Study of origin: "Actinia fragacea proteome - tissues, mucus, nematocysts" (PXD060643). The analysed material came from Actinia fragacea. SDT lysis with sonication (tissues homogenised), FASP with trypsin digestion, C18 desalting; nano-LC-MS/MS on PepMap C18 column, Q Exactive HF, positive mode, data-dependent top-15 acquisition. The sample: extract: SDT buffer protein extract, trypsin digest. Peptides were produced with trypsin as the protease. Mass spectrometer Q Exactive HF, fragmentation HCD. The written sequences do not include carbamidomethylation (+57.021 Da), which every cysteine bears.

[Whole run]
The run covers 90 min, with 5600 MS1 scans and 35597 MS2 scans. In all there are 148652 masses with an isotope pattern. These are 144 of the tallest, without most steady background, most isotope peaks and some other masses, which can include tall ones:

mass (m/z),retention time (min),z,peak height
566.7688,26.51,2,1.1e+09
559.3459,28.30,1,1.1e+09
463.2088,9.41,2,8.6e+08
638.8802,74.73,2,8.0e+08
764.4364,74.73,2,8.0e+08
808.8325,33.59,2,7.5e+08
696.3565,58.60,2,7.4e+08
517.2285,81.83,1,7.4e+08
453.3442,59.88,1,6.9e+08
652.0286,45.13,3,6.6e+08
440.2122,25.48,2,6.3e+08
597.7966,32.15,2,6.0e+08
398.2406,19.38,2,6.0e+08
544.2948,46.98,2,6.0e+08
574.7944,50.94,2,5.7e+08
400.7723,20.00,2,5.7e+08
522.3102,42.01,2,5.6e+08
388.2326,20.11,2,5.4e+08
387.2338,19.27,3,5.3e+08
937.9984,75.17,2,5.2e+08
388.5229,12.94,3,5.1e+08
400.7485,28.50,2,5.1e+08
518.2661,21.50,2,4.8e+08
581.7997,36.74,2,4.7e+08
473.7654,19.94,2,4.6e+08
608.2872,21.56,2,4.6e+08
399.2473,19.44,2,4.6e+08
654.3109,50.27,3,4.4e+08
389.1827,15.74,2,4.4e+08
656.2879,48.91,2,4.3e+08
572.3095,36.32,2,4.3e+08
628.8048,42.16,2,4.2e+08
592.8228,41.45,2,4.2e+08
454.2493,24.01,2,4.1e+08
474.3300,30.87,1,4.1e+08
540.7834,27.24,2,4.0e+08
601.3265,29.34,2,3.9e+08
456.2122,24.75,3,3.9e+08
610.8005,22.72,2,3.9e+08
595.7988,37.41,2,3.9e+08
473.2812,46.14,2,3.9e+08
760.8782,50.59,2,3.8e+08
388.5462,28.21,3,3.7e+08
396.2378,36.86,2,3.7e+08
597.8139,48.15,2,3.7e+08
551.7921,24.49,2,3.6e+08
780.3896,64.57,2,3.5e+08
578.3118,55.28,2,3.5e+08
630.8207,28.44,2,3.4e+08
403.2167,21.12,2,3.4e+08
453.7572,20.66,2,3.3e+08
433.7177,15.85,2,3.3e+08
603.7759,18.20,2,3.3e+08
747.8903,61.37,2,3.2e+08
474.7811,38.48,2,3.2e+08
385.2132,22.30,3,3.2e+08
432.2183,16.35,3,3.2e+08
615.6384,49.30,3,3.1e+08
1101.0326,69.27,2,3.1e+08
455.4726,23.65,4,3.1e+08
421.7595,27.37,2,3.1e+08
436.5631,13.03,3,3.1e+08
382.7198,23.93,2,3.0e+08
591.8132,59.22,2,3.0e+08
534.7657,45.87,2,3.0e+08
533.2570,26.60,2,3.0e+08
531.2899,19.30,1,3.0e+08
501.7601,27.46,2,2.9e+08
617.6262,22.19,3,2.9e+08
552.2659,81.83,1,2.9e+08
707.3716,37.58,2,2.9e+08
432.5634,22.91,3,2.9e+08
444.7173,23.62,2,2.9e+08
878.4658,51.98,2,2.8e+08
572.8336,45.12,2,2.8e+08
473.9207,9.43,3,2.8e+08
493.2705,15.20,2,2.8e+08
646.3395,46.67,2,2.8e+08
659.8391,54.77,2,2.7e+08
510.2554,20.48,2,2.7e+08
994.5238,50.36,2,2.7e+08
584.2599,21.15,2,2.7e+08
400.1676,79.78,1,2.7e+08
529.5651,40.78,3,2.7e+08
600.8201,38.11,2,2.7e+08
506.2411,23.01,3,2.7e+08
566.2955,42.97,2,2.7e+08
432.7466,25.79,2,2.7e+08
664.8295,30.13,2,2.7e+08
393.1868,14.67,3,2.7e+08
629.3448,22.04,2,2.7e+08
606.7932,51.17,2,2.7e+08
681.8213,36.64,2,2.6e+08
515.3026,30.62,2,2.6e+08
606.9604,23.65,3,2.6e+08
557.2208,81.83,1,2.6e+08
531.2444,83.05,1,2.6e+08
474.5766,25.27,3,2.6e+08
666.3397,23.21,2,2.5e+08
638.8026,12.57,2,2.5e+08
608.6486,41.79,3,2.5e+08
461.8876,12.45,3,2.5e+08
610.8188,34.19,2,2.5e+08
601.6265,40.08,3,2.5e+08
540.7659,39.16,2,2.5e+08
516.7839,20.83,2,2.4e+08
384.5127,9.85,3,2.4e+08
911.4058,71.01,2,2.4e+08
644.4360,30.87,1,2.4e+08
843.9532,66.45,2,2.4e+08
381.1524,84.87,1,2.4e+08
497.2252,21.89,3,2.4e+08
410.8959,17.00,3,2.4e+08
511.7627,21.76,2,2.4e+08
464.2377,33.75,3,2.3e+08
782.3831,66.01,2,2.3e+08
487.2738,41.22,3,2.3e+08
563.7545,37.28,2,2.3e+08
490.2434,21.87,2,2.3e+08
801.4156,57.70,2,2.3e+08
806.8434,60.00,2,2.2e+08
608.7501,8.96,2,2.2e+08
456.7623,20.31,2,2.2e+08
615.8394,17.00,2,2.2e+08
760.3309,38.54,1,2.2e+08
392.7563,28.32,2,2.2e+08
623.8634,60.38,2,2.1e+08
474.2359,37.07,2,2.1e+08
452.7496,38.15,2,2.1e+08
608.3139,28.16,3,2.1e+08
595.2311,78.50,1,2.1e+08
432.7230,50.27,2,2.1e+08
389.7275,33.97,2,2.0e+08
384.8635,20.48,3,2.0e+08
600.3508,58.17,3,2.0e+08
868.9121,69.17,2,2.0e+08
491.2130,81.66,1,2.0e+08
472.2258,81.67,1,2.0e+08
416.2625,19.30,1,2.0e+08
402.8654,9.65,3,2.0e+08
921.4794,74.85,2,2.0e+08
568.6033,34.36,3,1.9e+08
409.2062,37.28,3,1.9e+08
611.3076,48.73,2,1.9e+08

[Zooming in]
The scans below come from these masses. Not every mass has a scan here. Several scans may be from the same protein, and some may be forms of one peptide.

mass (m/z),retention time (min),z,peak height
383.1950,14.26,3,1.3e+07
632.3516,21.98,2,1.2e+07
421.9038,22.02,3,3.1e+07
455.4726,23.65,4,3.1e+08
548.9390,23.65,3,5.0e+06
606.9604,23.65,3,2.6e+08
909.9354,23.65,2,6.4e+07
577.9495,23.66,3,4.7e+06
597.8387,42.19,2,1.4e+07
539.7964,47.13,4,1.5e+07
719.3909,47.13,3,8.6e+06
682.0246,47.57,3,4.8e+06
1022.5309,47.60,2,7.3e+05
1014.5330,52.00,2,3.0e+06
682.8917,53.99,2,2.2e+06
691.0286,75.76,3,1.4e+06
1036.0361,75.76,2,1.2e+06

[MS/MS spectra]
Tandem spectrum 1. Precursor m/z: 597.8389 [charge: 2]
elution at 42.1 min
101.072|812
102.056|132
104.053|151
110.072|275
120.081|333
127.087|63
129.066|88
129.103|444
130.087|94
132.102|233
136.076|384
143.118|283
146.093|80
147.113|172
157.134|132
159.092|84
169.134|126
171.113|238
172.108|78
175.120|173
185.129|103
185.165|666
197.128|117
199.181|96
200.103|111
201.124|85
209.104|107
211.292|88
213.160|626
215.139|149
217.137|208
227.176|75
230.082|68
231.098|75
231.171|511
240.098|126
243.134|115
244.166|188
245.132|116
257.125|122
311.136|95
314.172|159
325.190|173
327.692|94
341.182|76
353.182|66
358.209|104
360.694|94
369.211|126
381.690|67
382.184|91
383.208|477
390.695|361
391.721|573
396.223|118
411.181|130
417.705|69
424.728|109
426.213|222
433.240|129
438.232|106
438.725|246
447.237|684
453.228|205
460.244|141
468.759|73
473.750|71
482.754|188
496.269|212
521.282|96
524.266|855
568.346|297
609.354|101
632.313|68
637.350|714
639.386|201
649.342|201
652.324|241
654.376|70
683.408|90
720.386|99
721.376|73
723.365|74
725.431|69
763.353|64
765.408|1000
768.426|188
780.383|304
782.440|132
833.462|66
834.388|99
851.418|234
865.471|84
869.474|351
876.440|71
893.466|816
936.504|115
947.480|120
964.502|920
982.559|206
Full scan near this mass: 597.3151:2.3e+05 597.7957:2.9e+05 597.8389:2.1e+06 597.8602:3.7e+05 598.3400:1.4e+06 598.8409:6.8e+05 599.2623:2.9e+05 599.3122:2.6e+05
Call: IMAHAIQQAVL (very strong, 99%)
Peak identities: 101.072 [immonium Q], 104.053 [immonium M], 110.072 [immonium H], 132.102 [y1], 213.160 [y2-H2O], 217.137 [a2], 231.171 [y2], 245.132 [b2], 383.208 [b7++], 411.181 [int MAHA], 438.232 [b8-H2O++], 438.725 [b8-NH3++], 447.237 [b8++], 453.228 [b4], 473.750 [b9-H2O++], 482.754 [b9++], 496.269 [a5], 524.266 [b5], 609.354 [a6], 637.350 [b6], 654.376 [y6-NH3], 765.408 [b7], 865.471 [a8], 876.440 [b8-NH3], 893.466 [b8], 936.504 [a9], 947.480 [b9-NH3], 964.502 [b9]

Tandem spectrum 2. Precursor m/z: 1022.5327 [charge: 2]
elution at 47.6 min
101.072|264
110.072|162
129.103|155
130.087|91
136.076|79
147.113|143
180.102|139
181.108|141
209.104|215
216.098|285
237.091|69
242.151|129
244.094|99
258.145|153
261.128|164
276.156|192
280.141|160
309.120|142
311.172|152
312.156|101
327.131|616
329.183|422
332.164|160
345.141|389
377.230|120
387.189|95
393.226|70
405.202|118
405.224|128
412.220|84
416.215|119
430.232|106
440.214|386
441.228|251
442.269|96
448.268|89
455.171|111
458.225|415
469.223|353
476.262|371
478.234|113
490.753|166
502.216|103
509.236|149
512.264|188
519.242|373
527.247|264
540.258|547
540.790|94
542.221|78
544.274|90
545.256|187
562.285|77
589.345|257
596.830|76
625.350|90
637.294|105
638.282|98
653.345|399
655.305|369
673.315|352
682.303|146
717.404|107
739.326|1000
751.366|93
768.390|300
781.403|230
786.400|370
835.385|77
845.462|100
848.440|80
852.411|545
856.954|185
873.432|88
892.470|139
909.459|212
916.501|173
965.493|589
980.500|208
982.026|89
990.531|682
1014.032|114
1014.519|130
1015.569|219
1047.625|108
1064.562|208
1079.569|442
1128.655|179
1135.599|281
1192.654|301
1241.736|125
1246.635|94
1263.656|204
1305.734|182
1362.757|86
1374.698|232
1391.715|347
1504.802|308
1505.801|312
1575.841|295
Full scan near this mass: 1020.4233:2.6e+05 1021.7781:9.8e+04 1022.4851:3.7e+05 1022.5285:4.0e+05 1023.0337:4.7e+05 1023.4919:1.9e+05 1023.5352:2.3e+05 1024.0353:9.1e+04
Call: IM(ox)AHAIQQAVLLGYNEEK (very strong, 99%)
Peak identities: 101.072 [immonium Q], 110.072 [immonium H], 129.103 [y1-H2O], 130.087 [y1-NH3], 136.076 [immonium Y], 147.113 [y1], 181.108 [int AH-CO], 209.104 [int AH], 216.098 [int NE-CO], 242.151 [int IQ], 244.094 [int NE], 258.145 [y2-H2O], 261.128 [b2], 276.156 [y2], 280.141 [int AHA], 332.164 [b3], 387.189 [y3-H2O], 393.226 [int AHAI], 405.202 [y3], 405.224 [b4-CH4SO], 441.228 [a4], 469.223 [b4], 476.262 [b5-CH4SO], 490.753 [b9++], 502.216 [y4-NH3], 512.264 [a5], 519.242 [y4], 540.258 [b5], 589.345 [b6-CH4SO], 596.830 [b11++], 625.350 [a6], 653.345 [b6], 682.303 [y5], 717.404 [b7-CH4SO], 739.326 [y6], 781.403 [b7], 835.385 [y7-NH3], 845.462 [b8-CH4SO], 848.440 [y15-NH3++], 852.411 [y7], 856.954 [y15++], 892.470 [y16++], 909.459 [b8], 916.501 [b9-CH4SO], 965.493 [y8], 980.500 [b9], 990.531 [prec-CH4SO++], 1015.569 [b10-CH4SO], 1064.562 [y9], 1079.569 [b10], 1128.655 [b11-CH4SO], 1135.599 [y10], 1192.654 [b11], 1241.736 [b12-CH4SO], 1246.635 [y11-NH3], 1263.656 [y11], 1305.734 [b12], 1362.757 [b13], 1374.698 [y12-NH3], 1391.715 [y12], 1504.802 [y13], 1505.801 [y13 iso1], 1575.841 [y14]

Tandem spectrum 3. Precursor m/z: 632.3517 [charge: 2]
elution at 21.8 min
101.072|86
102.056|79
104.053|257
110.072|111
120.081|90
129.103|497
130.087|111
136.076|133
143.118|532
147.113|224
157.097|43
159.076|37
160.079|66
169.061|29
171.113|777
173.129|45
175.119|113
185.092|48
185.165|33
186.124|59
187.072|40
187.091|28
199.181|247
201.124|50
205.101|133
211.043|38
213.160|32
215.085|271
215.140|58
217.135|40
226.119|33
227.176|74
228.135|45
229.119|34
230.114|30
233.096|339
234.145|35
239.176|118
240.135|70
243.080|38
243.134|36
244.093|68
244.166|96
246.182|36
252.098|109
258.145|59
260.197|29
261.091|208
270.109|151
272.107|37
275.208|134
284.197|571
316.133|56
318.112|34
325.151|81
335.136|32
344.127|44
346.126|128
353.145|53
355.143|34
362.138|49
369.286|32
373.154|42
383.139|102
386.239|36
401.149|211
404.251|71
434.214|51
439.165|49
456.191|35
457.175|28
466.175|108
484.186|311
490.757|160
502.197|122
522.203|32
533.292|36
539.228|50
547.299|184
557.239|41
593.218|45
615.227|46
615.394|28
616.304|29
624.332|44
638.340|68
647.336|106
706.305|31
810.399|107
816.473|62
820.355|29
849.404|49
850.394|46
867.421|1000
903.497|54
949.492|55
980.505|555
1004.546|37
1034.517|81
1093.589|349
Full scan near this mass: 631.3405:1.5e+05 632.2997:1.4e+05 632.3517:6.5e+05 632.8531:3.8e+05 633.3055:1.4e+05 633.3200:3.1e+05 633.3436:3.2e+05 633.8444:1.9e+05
Call: AVLLGYNEEKK (very strong, 99%)
Peak identities: 102.056 [immonium E], 129.103 [y1-H2O], 130.087 [y1-NH3], 136.076 [immonium Y], 143.118 [a2], 147.113 [y1], 171.113 [b2], 185.165 [int VL-CO], 199.181 [int LL-CO], 213.160 [int VL], 227.176 [int LL], 240.135 [int EK-H2O], 244.093 [int NE], 258.145 [int EK], 275.208 [y2], 284.197 [b3], 335.136 [int GYN], 386.239 [y3-H2O], 404.251 [y3], 434.214 [y7++], 490.757 [y8++], 533.292 [y4], 547.299 [y9++], 647.336 [y5], 810.399 [y6], 849.404 [y7-H2O], 850.394 [y7-NH3], 867.421 [y7], 980.505 [y8], 1093.589 [y9]

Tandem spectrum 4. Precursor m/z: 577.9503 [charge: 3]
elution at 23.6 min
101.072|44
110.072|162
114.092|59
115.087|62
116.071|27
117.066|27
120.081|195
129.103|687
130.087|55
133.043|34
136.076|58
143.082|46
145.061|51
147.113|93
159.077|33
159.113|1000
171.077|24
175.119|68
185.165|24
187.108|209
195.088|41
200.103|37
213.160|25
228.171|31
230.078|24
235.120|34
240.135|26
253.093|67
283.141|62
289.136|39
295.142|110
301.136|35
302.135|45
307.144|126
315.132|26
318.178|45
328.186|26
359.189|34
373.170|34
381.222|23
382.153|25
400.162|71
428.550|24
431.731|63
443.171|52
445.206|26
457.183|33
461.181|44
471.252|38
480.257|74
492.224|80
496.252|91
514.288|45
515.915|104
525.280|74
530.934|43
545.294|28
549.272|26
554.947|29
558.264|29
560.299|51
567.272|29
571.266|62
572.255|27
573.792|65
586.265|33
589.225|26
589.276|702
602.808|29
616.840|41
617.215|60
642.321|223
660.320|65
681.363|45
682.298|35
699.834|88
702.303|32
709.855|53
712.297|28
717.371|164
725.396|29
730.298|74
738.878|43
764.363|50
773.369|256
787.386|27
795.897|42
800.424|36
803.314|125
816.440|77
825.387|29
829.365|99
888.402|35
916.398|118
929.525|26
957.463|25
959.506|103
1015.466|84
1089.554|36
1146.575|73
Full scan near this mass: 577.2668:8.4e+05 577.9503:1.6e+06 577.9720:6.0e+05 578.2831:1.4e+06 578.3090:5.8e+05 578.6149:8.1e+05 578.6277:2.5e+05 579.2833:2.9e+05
Call: SVFDHGCIVKPGQCK (very strong, 99%)
Peak identities: 101.072 [immonium Q], 110.072 [immonium H], 120.081 [immonium F], 129.103 [y1-H2O], 130.087 [y1-NH3], 133.043 [immonium C(cam)], 147.113 [y1], 159.113 [a2], 185.165 [int IV-CO], 187.108 [b2], 195.088 [int HG], 213.160 [int IV], 228.171 [int VK], 253.093 [int DH], 283.141 [int PGQ], 295.142 [y5++], 307.144 [y2], 359.189 [y6++], 400.162 [int FDH], 443.171 [int PGQC], 457.183 [int FDHG], 492.224 [y4], 515.915 [y13+++], 558.264 [a5], 572.255 [y5-NH3], 573.792 [y10++], 586.265 [b5], 589.276 [y5], 642.321 [y11++], 699.834 [y12++], 717.371 [y6], 764.363 [y13-H2O++], 773.369 [y13++], 803.314 [b7], 816.440 [y7], 888.402 [a8], 916.398 [b8], 929.525 [y8], 1015.466 [b9], 1089.554 [y9], 1146.575 [y10]

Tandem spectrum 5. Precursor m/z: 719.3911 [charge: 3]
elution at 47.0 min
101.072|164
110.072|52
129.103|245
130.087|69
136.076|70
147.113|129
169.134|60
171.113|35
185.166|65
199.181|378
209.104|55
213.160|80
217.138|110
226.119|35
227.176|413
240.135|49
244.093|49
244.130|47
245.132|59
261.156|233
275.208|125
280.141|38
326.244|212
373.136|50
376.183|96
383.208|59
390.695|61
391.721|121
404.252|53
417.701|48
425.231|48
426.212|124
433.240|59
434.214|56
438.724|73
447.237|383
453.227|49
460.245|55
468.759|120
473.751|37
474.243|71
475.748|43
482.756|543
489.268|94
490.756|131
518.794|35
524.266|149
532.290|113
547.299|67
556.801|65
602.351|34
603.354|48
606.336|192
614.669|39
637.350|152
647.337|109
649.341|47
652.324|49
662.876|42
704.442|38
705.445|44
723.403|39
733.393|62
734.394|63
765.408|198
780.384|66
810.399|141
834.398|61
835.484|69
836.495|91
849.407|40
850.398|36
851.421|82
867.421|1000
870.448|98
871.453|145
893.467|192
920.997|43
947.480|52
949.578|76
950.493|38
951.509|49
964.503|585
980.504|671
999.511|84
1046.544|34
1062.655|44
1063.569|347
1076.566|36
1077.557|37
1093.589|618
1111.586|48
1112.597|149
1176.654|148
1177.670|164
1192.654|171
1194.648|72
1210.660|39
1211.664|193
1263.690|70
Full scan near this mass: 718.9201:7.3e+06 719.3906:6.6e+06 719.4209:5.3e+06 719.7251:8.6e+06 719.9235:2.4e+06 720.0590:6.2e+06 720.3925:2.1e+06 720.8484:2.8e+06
Against scan 3, the neutral mass is about 892.46 Da heavier. Recurring here: that scan's y5, y6, y7, y7++, y8, y8++, y9 and y9++. Moved by the same mass: that scan's b2 to 1063.569 (b10 here), b3 to 1176.654 (b11 here).
Call: IMAHAIQQAVLLGYNEEKK (very strong, 99%)
Peak identities: 101.072 [immonium Q], 110.072 [immonium H], 129.103 [y1-H2O], 130.087 [y1-NH3], 136.076 [immonium Y], 147.113 [y1], 171.113 [int AV], 185.166 [int VL-CO], 199.181 [int LL-CO], 209.104 [int AH], 213.160 [int VL], 217.138 [a2], 227.176 [int LL], 244.093 [int NE], 245.132 [b2], 275.208 [y2], 280.141 [int AHA], 326.244 [int VLL], 373.136 [int NEE], 383.208 [b7++], 404.252 [y3], 425.231 [a4], 434.214 [y7++], 438.724 [b8-NH3++], 447.237 [b8++], 453.227 [b4], 473.751 [b9-H2O++], 474.243 [b9-NH3++], 482.756 [b9++], 490.756 [y8++], 524.266 [b5], 532.290 [b10++], 547.299 [y9++], 637.350 [b6], 647.337 [y5], 765.408 [b7], 810.399 [y6], 849.407 [y7-H2O], 850.398 [y7-NH3], 867.421 [y7], 893.467 [b8], 920.997 [y16++], 947.480 [b9-NH3], 964.503 [b9], 980.504 [y8], 1046.544 [b10-NH3], 1063.569 [b10], 1076.566 [y9-NH3], 1093.589 [y9], 1176.654 [b11], 1192.654 [y10], 1263.690 [y11]

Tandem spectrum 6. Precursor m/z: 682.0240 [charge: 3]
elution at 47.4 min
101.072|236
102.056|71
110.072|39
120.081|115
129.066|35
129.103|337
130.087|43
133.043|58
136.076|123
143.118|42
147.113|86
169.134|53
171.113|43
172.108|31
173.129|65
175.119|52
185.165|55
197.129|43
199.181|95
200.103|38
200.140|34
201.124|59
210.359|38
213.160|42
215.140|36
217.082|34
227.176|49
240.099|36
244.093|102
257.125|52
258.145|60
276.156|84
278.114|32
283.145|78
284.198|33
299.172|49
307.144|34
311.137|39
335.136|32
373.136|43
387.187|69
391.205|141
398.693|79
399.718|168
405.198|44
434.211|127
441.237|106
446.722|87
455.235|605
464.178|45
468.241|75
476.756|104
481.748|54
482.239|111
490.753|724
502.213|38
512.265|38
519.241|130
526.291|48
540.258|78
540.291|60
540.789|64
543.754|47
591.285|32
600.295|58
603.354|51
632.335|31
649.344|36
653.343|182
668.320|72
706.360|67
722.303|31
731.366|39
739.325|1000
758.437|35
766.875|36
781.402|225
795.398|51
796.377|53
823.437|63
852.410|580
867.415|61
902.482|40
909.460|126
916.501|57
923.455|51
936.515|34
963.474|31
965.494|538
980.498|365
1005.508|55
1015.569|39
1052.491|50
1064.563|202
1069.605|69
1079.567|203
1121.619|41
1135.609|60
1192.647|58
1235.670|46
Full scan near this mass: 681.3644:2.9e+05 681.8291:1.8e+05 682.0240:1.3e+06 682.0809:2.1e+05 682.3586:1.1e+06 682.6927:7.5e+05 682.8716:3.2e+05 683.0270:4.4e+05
The same neutral mass as scan 2, in a different charge state and at about the same time. Shared peaks include scan 2's y2, y3, y4, y6, y7, y8, y9 and y10.
Call: IM(ox)AHAIQQAVLLGYNEEK (very strong, 99%)
Peak identities: 101.072 [immonium Q], 102.056 [immonium E], 110.072 [immonium H], 129.103 [y1-H2O], 130.087 [y1-NH3], 136.076 [immonium Y], 143.118 [int AV-CO], 147.113 [y1], 171.113 [int AV], 172.108 [int QA-CO], 185.165 [int VL-CO], 197.129 [b2-CH4SO], 199.181 [int LL-CO], 200.103 [int QA], 213.160 [int VL], 227.176 [int LL], 244.093 [int NE], 257.125 [int QQ], 258.145 [y2-H2O], 276.156 [y2], 278.114 [int YN], 284.198 [int AVL], 299.172 [int QAV], 335.136 [int GYN], 373.136 [int NEE], 387.187 [y3-H2O], 391.205 [b7++], 405.198 [y3], 446.722 [b8-NH3++], 455.235 [b8++], 464.178 [int GYNE], 481.748 [b9-H2O++], 482.239 [b9-NH3++], 490.753 [b9++], 502.213 [y4-NH3], 512.265 [a5], 519.241 [y4], 540.258 [b5], 540.291 [b10++], 540.789 [b10++ iso1], 632.335 [y11++], 653.343 [b6], 722.303 [y6-NH3], 739.325 [y6], 781.402 [b7], 852.410 [y7], 909.460 [b8], 916.501 [b9-CH4SO], 963.474 [b9-NH3], 965.494 [y8], 980.498 [b9], 1015.569 [b10-CH4SO], 1064.563 [y9], 1079.567 [b10], 1135.609 [y10], 1192.647 [b11]

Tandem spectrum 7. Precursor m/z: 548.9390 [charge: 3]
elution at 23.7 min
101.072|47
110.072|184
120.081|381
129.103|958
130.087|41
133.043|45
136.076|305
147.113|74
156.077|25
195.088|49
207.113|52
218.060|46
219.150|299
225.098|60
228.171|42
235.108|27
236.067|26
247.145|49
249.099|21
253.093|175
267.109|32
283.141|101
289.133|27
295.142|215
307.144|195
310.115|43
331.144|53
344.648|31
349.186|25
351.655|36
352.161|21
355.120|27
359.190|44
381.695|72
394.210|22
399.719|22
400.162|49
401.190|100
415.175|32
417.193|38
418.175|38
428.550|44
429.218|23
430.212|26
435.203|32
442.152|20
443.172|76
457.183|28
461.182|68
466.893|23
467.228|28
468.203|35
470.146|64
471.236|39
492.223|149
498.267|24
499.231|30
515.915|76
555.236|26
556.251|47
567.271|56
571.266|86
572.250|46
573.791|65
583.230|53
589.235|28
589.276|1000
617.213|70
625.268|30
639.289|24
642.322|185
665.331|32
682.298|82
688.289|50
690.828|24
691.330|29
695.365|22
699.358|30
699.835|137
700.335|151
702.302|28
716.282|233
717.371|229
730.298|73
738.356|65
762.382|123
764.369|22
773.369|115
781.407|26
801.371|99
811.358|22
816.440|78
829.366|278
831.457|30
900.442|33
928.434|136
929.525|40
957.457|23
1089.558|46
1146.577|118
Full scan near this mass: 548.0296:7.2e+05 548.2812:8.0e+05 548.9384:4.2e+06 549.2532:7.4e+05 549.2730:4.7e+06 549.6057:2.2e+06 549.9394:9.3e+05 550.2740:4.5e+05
Against scan 4, this peptide measures about 87.03 Da lighter. The two peak together, so the shorter may have broken off the longer in the ion source. Recurring here: that scan's y8, y9, y10, y10++, y11++, y12++, y13++ and y13+++. Moved by the same mass: that scan's b5 to 499.231 (b4 here), b7 to 716.282 (b6 here), b8 to 829.366 (b7 here), b9 to 928.434 (b8 here).
Call: VFDHGCIVKPGQCK (very strong, 99%)
Peak identities: 101.072 [immonium Q], 110.072 [immonium H], 120.081 [immonium F], 129.103 [y1-H2O], 130.087 [y1-NH3], 133.043 [immonium C(cam)], 147.113 [y1], 195.088 [int HG], 218.060 [int GC], 219.150 [a2], 225.098 [int DH-CO], 228.171 [int VK], 247.145 [b2], 253.093 [int DH], 283.141 [int PGQ], 289.133 [y2-H2O], 295.142 [y5++], 307.144 [y2], 310.115 [int DHG], 331.144 [int GCI], 355.120 [int HGC], 359.190 [y6++], 400.162 [int FDH], 417.193 [y3-H2O], 418.175 [y3-NH3], 428.550 [y11+++], 430.212 [int GCIV], 435.203 [y3], 443.172 [int PGQC], 457.183 [int FDHG], 466.893 [y12+++], 467.228 [y12+++ iso1], 468.203 [int HGCI], 470.146 [int DHGC], 471.236 [a4], 492.223 [y4], 499.231 [b4], 515.915 [y13+++], 556.251 [b5], 572.250 [y5-NH3], 573.791 [y10++], 589.276 [y5], 642.322 [y11++], 688.289 [a6], 690.828 [y12-H2O++], 691.330 [y12-H2O++ iso1], 699.835 [y12++], 700.335 [y12++ iso1], 716.282 [b6], 717.371 [y6], 764.369 [y13-H2O++], 773.369 [y13++], 801.371 [a7], 811.358 [b7-H2O], 816.440 [y7], 829.366 [b7], 900.442 [a8], 928.434 [b8], 929.525 [y8], 1089.558 [y9], 1146.577 [y10]

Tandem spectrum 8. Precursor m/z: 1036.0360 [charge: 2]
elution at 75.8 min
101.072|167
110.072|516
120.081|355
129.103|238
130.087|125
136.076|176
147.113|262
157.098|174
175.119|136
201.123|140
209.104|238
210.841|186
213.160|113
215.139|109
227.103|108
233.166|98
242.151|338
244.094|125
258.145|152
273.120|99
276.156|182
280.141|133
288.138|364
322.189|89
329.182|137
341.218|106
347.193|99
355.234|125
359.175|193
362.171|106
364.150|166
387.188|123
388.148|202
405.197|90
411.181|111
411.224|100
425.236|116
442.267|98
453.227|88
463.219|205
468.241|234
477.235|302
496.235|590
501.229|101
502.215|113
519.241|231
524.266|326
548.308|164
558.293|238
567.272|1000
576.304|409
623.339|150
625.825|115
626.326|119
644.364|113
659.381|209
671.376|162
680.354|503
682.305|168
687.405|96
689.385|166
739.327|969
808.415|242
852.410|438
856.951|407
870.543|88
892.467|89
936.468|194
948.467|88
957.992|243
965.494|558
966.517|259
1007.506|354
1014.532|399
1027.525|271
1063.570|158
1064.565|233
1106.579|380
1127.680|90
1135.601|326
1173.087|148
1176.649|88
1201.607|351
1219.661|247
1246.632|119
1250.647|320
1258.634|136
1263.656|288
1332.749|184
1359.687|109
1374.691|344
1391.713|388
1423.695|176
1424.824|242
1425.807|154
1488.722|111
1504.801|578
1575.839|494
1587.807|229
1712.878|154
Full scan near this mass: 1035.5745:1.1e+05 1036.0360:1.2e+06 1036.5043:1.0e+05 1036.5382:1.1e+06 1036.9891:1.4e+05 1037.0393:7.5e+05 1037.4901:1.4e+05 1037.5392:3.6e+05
Compared with scan 2, the neutral mass is about 27.01 Da heavier. The peaks in common include that scan's y9, y10, y11, y12, y13, y14, y15++ and y16++. Moved by the same mass: that scan's b2 to 288.138, b3 to 359.175, b4 to 496.235, b5 to 567.272, b6 to 680.354.
Call: (carb)-IMAHAIQQAVLLGYNEEK (strong, 90%)
Peak identities: 101.072 [immonium Q], 110.072 [immonium H], 129.103 [a1], 130.087 [y1-NH3], 136.076 [immonium Y], 147.113 [y1], 157.098 [b1], 209.104 [int AH], 213.160 [int VL], 242.151 [int IQ], 244.094 [int NE], 258.145 [y2-H2O], 276.156 [y2], 280.141 [int AHA], 288.138 [b2], 322.189 [int HAI], 359.175 [b3], 387.188 [y3-H2O], 405.197 [y3], 411.181 [int MAHA], 468.241 [a4], 496.235 [b4], 501.229 [y4-H2O], 502.215 [y4-NH3], 519.241 [y4], 567.272 [b5], 680.354 [b6], 682.305 [y5], 739.327 [y6], 808.415 [b7], 852.410 [y7], 856.951 [y15++], 892.467 [y16++], 936.468 [b8], 948.467 [y8-NH3], 957.992 [y17++], 965.494 [y8], 1007.506 [b9], 1027.525 [prec-NH3++], 1064.565 [y9], 1106.579 [b10], 1135.601 [y10], 1219.661 [b11], 1246.632 [y11-NH3], 1263.656 [y11], 1332.749 [b12], 1374.691 [y12-NH3], 1391.713 [y12], 1504.801 [y13], 1575.839 [y14]

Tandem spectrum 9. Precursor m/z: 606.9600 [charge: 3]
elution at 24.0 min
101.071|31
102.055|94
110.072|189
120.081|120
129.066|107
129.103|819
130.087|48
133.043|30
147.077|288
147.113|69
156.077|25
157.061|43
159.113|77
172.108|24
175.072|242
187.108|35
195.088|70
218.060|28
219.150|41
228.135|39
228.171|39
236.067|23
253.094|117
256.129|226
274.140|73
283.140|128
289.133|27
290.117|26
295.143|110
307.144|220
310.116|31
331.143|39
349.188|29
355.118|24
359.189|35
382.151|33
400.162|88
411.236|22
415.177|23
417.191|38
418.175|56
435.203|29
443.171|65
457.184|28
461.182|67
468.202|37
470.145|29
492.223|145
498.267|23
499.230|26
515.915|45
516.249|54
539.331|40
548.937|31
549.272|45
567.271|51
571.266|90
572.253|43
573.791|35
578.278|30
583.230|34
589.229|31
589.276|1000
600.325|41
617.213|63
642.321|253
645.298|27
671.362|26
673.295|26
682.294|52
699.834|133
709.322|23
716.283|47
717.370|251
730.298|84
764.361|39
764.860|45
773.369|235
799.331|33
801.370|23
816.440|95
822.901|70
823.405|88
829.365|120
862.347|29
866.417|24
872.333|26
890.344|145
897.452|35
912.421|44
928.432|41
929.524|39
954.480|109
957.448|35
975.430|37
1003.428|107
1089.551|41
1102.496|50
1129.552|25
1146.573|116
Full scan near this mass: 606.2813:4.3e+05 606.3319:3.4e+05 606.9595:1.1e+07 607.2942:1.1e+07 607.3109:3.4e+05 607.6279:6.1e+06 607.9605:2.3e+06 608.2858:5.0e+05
Compared with scan 4, this peptide measures about 87.03 Da heavier. The two peak together, so the shorter may have broken off the longer in the ion source. Shared peaks include that scan's y8, y9, y10, y10++, y11++, y12++, y13++ and y13+++. Moved by the same mass: that scan's b2 to 274.140 (b3 here), b5 to 673.295 (b6 here), b7 to 890.344 (b8 here), b8 to 1003.428 (b9 here), b9 to 1102.496 (b10 here).
Call: SSVFDHGCIVKPGQCK (very strong, 99%)
Peak identities: 101.071 [immonium Q], 110.072 [immonium H], 120.081 [immonium F], 129.103 [y1-H2O], 130.087 [y1-NH3], 133.043 [immonium C(cam)], 147.077 [a2], 147.113 [y1], 157.061 [b2-H2O], 159.113 [int SV-CO], 175.072 [b2], 187.108 [int SV], 195.088 [int HG], 218.060 [int GC], 228.171 [int VK], 253.094 [int DH], 256.129 [b3-H2O], 274.140 [b3], 283.140 [int PGQ], 289.133 [y2-H2O], 290.117 [y2-NH3], 295.143 [y5++], 307.144 [y2], 310.116 [int DHG], 331.143 [int GCI], 355.118 [int HGC], 359.189 [y6++], 400.162 [int FDH], 411.236 [int KPGQ], 417.191 [y3-H2O], 418.175 [y3-NH3], 435.203 [y3], 443.171 [int PGQC], 457.184 [int FDHG], 468.202 [int HGCI], 470.145 [int DHGC], 492.223 [y4], 499.230 [int VFDH], 515.915 [y13+++], 516.249 [y13+++ iso1], 548.937 [y14+++], 549.272 [y14+++ iso1], 572.253 [y5-NH3], 573.791 [y10++], 589.276 [y5], 642.321 [y11++], 645.298 [a6], 673.295 [b6], 699.834 [y12++], 717.370 [y6], 764.361 [y13-H2O++], 764.860 [y13-NH3++], 773.369 [y13++], 816.440 [y7], 822.901 [y14++], 823.405 [y14++ iso1], 862.347 [a8], 866.417 [y15++], 872.333 [b8-H2O], 890.344 [b8], 929.524 [y8], 975.430 [a9], 1003.428 [b9], 1089.551 [y9], 1102.496 [b10], 1129.552 [y10-NH3], 1146.573 [y10]

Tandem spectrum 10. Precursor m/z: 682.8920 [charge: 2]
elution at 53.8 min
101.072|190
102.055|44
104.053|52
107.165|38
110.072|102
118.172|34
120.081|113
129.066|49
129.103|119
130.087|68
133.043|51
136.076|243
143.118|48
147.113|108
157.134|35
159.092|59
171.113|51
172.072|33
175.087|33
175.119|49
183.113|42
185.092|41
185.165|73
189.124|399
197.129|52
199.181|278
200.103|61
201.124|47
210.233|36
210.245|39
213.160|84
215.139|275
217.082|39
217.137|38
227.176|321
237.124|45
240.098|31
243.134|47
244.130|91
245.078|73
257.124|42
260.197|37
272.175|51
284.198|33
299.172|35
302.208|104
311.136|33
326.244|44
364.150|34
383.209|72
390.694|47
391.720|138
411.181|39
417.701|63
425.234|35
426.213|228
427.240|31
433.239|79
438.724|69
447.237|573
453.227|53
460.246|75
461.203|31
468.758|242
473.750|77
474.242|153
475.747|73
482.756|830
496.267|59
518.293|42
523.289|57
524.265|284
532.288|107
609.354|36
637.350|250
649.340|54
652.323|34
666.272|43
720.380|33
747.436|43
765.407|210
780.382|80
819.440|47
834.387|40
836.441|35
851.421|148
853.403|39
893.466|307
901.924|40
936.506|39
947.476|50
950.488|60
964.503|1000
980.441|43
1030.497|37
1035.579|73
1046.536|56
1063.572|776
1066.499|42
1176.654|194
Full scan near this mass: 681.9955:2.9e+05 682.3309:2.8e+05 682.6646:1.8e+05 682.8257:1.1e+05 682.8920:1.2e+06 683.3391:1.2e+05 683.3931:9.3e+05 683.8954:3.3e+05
Compared with scan 1, the neutral mass is about 170.11 Da heavier. Recurring here: scan 1's b5, b6, b7, b7++, b8, b8++, b9 and b9++. Moved by the same mass: scan 1's y1 to 302.208 (y3 here).
Call: IMAHAIQQAVLLG (very strong, 99%)
Peak identities: 101.072 [immonium Q], 104.053 [immonium M], 110.072 [immonium H], 171.113 [y2-H2O], 185.165 [int VL-CO], 189.124 [y2], 199.181 [int LL-CO], 200.103 [int QA], 213.160 [int VL], 217.137 [a2], 227.176 [int LL], 257.124 [int QQ], 284.198 [y3-H2O], 299.172 [int QAV], 302.208 [y3], 326.244 [int VLL], 383.209 [b7++], 411.181 [int MAHA], 425.234 [a4], 438.724 [b8-NH3++], 447.237 [b8++], 453.227 [b4], 473.750 [b9-H2O++], 474.242 [b9-NH3++], 482.756 [b9++], 496.267 [a5], 523.289 [b10-H2O++], 524.265 [b5], 532.288 [b10++], 609.354 [a6], 637.350 [b6], 765.407 [b7], 893.466 [b8], 936.506 [a9], 947.476 [b9-NH3], 964.503 [b9], 1035.579 [a10], 1046.536 [b10-NH3], 1063.572 [b10], 1176.654 [b11]

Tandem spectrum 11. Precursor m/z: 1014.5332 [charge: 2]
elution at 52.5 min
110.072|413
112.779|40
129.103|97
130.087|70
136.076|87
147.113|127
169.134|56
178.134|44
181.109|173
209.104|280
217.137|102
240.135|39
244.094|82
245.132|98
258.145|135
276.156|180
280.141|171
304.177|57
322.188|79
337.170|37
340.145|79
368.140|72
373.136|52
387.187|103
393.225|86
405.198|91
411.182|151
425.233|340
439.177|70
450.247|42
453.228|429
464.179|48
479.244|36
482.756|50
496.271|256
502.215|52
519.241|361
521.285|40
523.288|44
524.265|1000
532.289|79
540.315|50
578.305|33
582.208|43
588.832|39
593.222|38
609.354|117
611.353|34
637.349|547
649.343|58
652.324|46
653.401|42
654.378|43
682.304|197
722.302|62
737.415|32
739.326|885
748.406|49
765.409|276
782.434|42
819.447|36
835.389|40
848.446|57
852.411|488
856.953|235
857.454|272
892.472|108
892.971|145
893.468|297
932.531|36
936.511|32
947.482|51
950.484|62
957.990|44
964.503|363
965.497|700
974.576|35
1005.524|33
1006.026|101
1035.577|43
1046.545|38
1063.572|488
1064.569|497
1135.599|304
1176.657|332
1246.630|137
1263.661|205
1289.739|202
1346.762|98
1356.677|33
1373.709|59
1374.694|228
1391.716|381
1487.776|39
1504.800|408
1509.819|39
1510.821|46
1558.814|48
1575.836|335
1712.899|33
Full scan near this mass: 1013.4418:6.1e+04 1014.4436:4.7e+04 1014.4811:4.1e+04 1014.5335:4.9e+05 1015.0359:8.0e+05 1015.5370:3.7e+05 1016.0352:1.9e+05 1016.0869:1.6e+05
Against scan 6, the neutral mass is about 16.00 Da lighter. Shared peaks include that scan's y2, y3, y4, y6, y7, y8, y9 and y10. Shifted by that mass: that scan's b5 to 524.265, b6 to 637.349, b7 to 765.409, b8 to 893.468, b9 to 964.503.
Call: IMAHAIQQAVLLGYNEEK (very strong, 99%)
Peak identities: 110.072 [immonium H], 129.103 [y1-H2O], 130.087 [y1-NH3], 136.076 [immonium Y], 147.113 [y1], 181.109 [int AH-CO], 209.104 [int AH], 217.137 [a2], 244.094 [int NE], 245.132 [b2], 258.145 [y2-H2O], 276.156 [y2], 280.141 [int AHA], 322.188 [int HAI], 340.145 [int MAH], 373.136 [int NEE], 387.187 [y3-H2O], 393.225 [int AHAI], 405.198 [y3], 411.182 [int MAHA], 425.233 [a4], 450.247 [int HAIQ], 453.228 [b4], 464.179 [int GYNE], 482.756 [b9++], 496.271 [a5], 502.215 [y4-NH3], 519.241 [y4], 523.288 [b10-H2O++], 524.265 [b5], 532.289 [b10++], 588.832 [b11++], 609.354 [a6], 637.349 [b6], 682.304 [y5], 722.302 [y6-NH3], 737.415 [a7], 739.326 [y6], 765.409 [b7], 835.389 [y7-NH3], 848.446 [y15-NH3++], 852.411 [y7], 856.953 [y15++], 857.454 [y15++ iso1], 892.472 [y16++], 892.971 [y16++ iso1], 893.468 [b8], 936.511 [a9], 947.482 [b9-NH3], 957.990 [y17++], 964.503 [b9], 965.497 [y8], 1005.524 [prec-H2O++], 1006.026 [prec-NH3++], 1035.577 [a10], 1046.545 [b10-NH3], 1063.572 [b10], 1064.569 [y9], 1135.599 [y10], 1176.657 [b11], 1246.630 [y11-NH3], 1263.661 [y11], 1289.739 [b12], 1346.762 [b13], 1373.709 [y12-H2O], 1374.694 [y12-NH3], 1391.716 [y12], 1487.776 [y13-NH3], 1504.800 [y13], 1509.819 [b14], 1510.821 [b14 iso1], 1558.814 [y14-NH3], 1575.836 [y14], 1712.899 [y15]

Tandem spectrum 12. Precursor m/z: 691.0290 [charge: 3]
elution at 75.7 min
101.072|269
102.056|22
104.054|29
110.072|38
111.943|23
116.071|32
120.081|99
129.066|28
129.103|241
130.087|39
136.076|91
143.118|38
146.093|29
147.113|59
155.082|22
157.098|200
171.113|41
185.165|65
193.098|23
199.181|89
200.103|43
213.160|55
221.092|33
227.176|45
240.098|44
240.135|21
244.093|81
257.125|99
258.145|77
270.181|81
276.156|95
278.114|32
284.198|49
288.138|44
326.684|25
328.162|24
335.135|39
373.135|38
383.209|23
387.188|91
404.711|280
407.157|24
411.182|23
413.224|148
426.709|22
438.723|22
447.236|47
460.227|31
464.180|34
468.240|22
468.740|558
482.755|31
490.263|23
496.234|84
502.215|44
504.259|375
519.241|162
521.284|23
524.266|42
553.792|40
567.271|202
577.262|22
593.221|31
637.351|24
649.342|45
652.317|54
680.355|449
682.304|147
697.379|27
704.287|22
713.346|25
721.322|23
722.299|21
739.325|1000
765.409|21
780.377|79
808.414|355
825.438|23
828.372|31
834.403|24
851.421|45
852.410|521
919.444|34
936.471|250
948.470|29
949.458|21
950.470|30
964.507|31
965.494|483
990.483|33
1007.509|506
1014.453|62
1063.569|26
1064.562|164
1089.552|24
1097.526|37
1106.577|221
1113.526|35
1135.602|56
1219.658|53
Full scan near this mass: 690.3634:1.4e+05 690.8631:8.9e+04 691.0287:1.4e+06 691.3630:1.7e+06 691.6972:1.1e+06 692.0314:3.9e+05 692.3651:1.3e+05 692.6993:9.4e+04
Same neutral mass as scan 8, at another charge and at about the same time. The peaks in common include that scan's y2, y4, y5, y6, y7, y8, y9 and y10.
Call: (carb)-IMAHAIQQAVLLGYNEEK (moderate, 80%); or none of these (very weak, 20%)
Peak identities: 101.072 [immonium Q], 102.056 [immonium E], 104.054 [immonium M], 110.072 [immonium H], 129.103 [a1], 130.087 [y1-NH3], 136.076 [immonium Y], 143.118 [int AV-CO], 147.113 [y1], 157.098 [b1], 171.113 [int AV], 185.165 [int VL-CO], 193.098 [int GY-CO], 199.181 [int LL-CO], 200.103 [int QA], 213.160 [int VL], 221.092 [int GY], 227.176 [int LL], 244.093 [int NE], 257.125 [int QQ], 258.145 [y2-H2O], 276.156 [y2], 278.114 [int YN], 284.198 [int AVL], 288.138 [b2], 328.162 [int QQA], 335.135 [int GYN], 373.135 [int NEE], 387.188 [y3-H2O], 404.711 [b7++], 407.157 [int YNE], 411.182 [int MAHA], 426.709 [y7++], 460.227 [b8-NH3++], 464.180 [int GYNE], 468.240 [a4], 468.740 [b8++], 496.234 [b4], 502.215 [y4-NH3], 504.259 [b9++], 519.241 [y4], 524.266 [y9-NH3++], 553.792 [b10++], 567.271 [b5], 680.355 [b6], 682.304 [y5], 721.322 [y6-H2O], 722.299 [y6-NH3], 739.325 [y6], 808.414 [b7], 834.403 [y7-H2O], 852.410 [y7], 919.444 [b8-NH3], 936.471 [b8], 948.470 [y8-NH3], 965.494 [y8], 990.483 [b9-NH3], 1007.509 [b9], 1064.562 [y9], 1089.552 [b10-NH3], 1106.577 [b10], 1135.602 [y10], 1219.658 [b11]

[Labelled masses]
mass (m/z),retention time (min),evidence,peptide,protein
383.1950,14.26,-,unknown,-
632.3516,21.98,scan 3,AVLLGYNEEKK,Uncharacterized protein LOC116290938 (A0A6P8HMQ5)
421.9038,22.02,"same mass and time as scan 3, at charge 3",AVLLGYNEEKK,Uncharacterized protein LOC116290938 (A0A6P8HMQ5)
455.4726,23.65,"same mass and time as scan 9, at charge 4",SSVFDHGCIVKPGQCK,Uncharacterized protein LOC116290938 (A0A6P8HMQ5)
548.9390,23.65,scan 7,VFDHGCIVKPGQCK,Uncharacterized protein LOC116290938 (A0A6P8HMQ5)
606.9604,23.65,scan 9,SSVFDHGCIVKPGQCK,Uncharacterized protein LOC116290938 (A0A6P8HMQ5)
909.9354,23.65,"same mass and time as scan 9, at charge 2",SSVFDHGCIVKPGQCK,Uncharacterized protein LOC116290938 (A0A6P8HMQ5)
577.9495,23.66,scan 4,SVFDHGCIVKPGQCK,Uncharacterized protein LOC116290938 (A0A6P8HMQ5)
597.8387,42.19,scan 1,IMAHAIQQAVL,Uncharacterized protein LOC116290938 (A0A6P8HMQ5)
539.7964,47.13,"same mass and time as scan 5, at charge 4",IMAHAIQQAVLLGYNEEKK,Uncharacterized protein LOC116290938 (A0A6P8HMQ5)
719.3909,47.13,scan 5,IMAHAIQQAVLLGYNEEKK,Uncharacterized protein LOC116290938 (A0A6P8HMQ5)
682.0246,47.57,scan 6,IM(ox)AHAIQQAVLLGYNEEK,Uncharacterized protein LOC116290938 (A0A6P8HMQ5)
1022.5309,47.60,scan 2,IM(ox)AHAIQQAVLLGYNEEK,Uncharacterized protein LOC116290938 (A0A6P8HMQ5)
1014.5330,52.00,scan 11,IMAHAIQQAVLLGYNEEK,Uncharacterized protein LOC116290938 (A0A6P8HMQ5)
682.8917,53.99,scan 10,IMAHAIQQAVLLG,Uncharacterized protein LOC116290938 (A0A6P8HMQ5)
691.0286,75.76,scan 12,(carb)-IMAHAIQQAVLLGYNEEK (uncertain),"Uncharacterized protein LOC116290938 (A0A6P8HMQ5), if the peptide is right"
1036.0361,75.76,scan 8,(carb)-IMAHAIQQAVLLGYNEEK,Uncharacterized protein LOC116290938 (A0A6P8HMQ5)

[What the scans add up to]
- Scans 1, 2, 3, 4, 5, 6, 7, 8, 9, 10 and 11: 8 peptides of Uncharacterized protein LOC116290938 (LOC116290938, A0A6P8HMQ5, Actinia tenebrosa). These scans cover residues 34-49 and 71-89 of its 676 residues. Scan 12 may belong here too.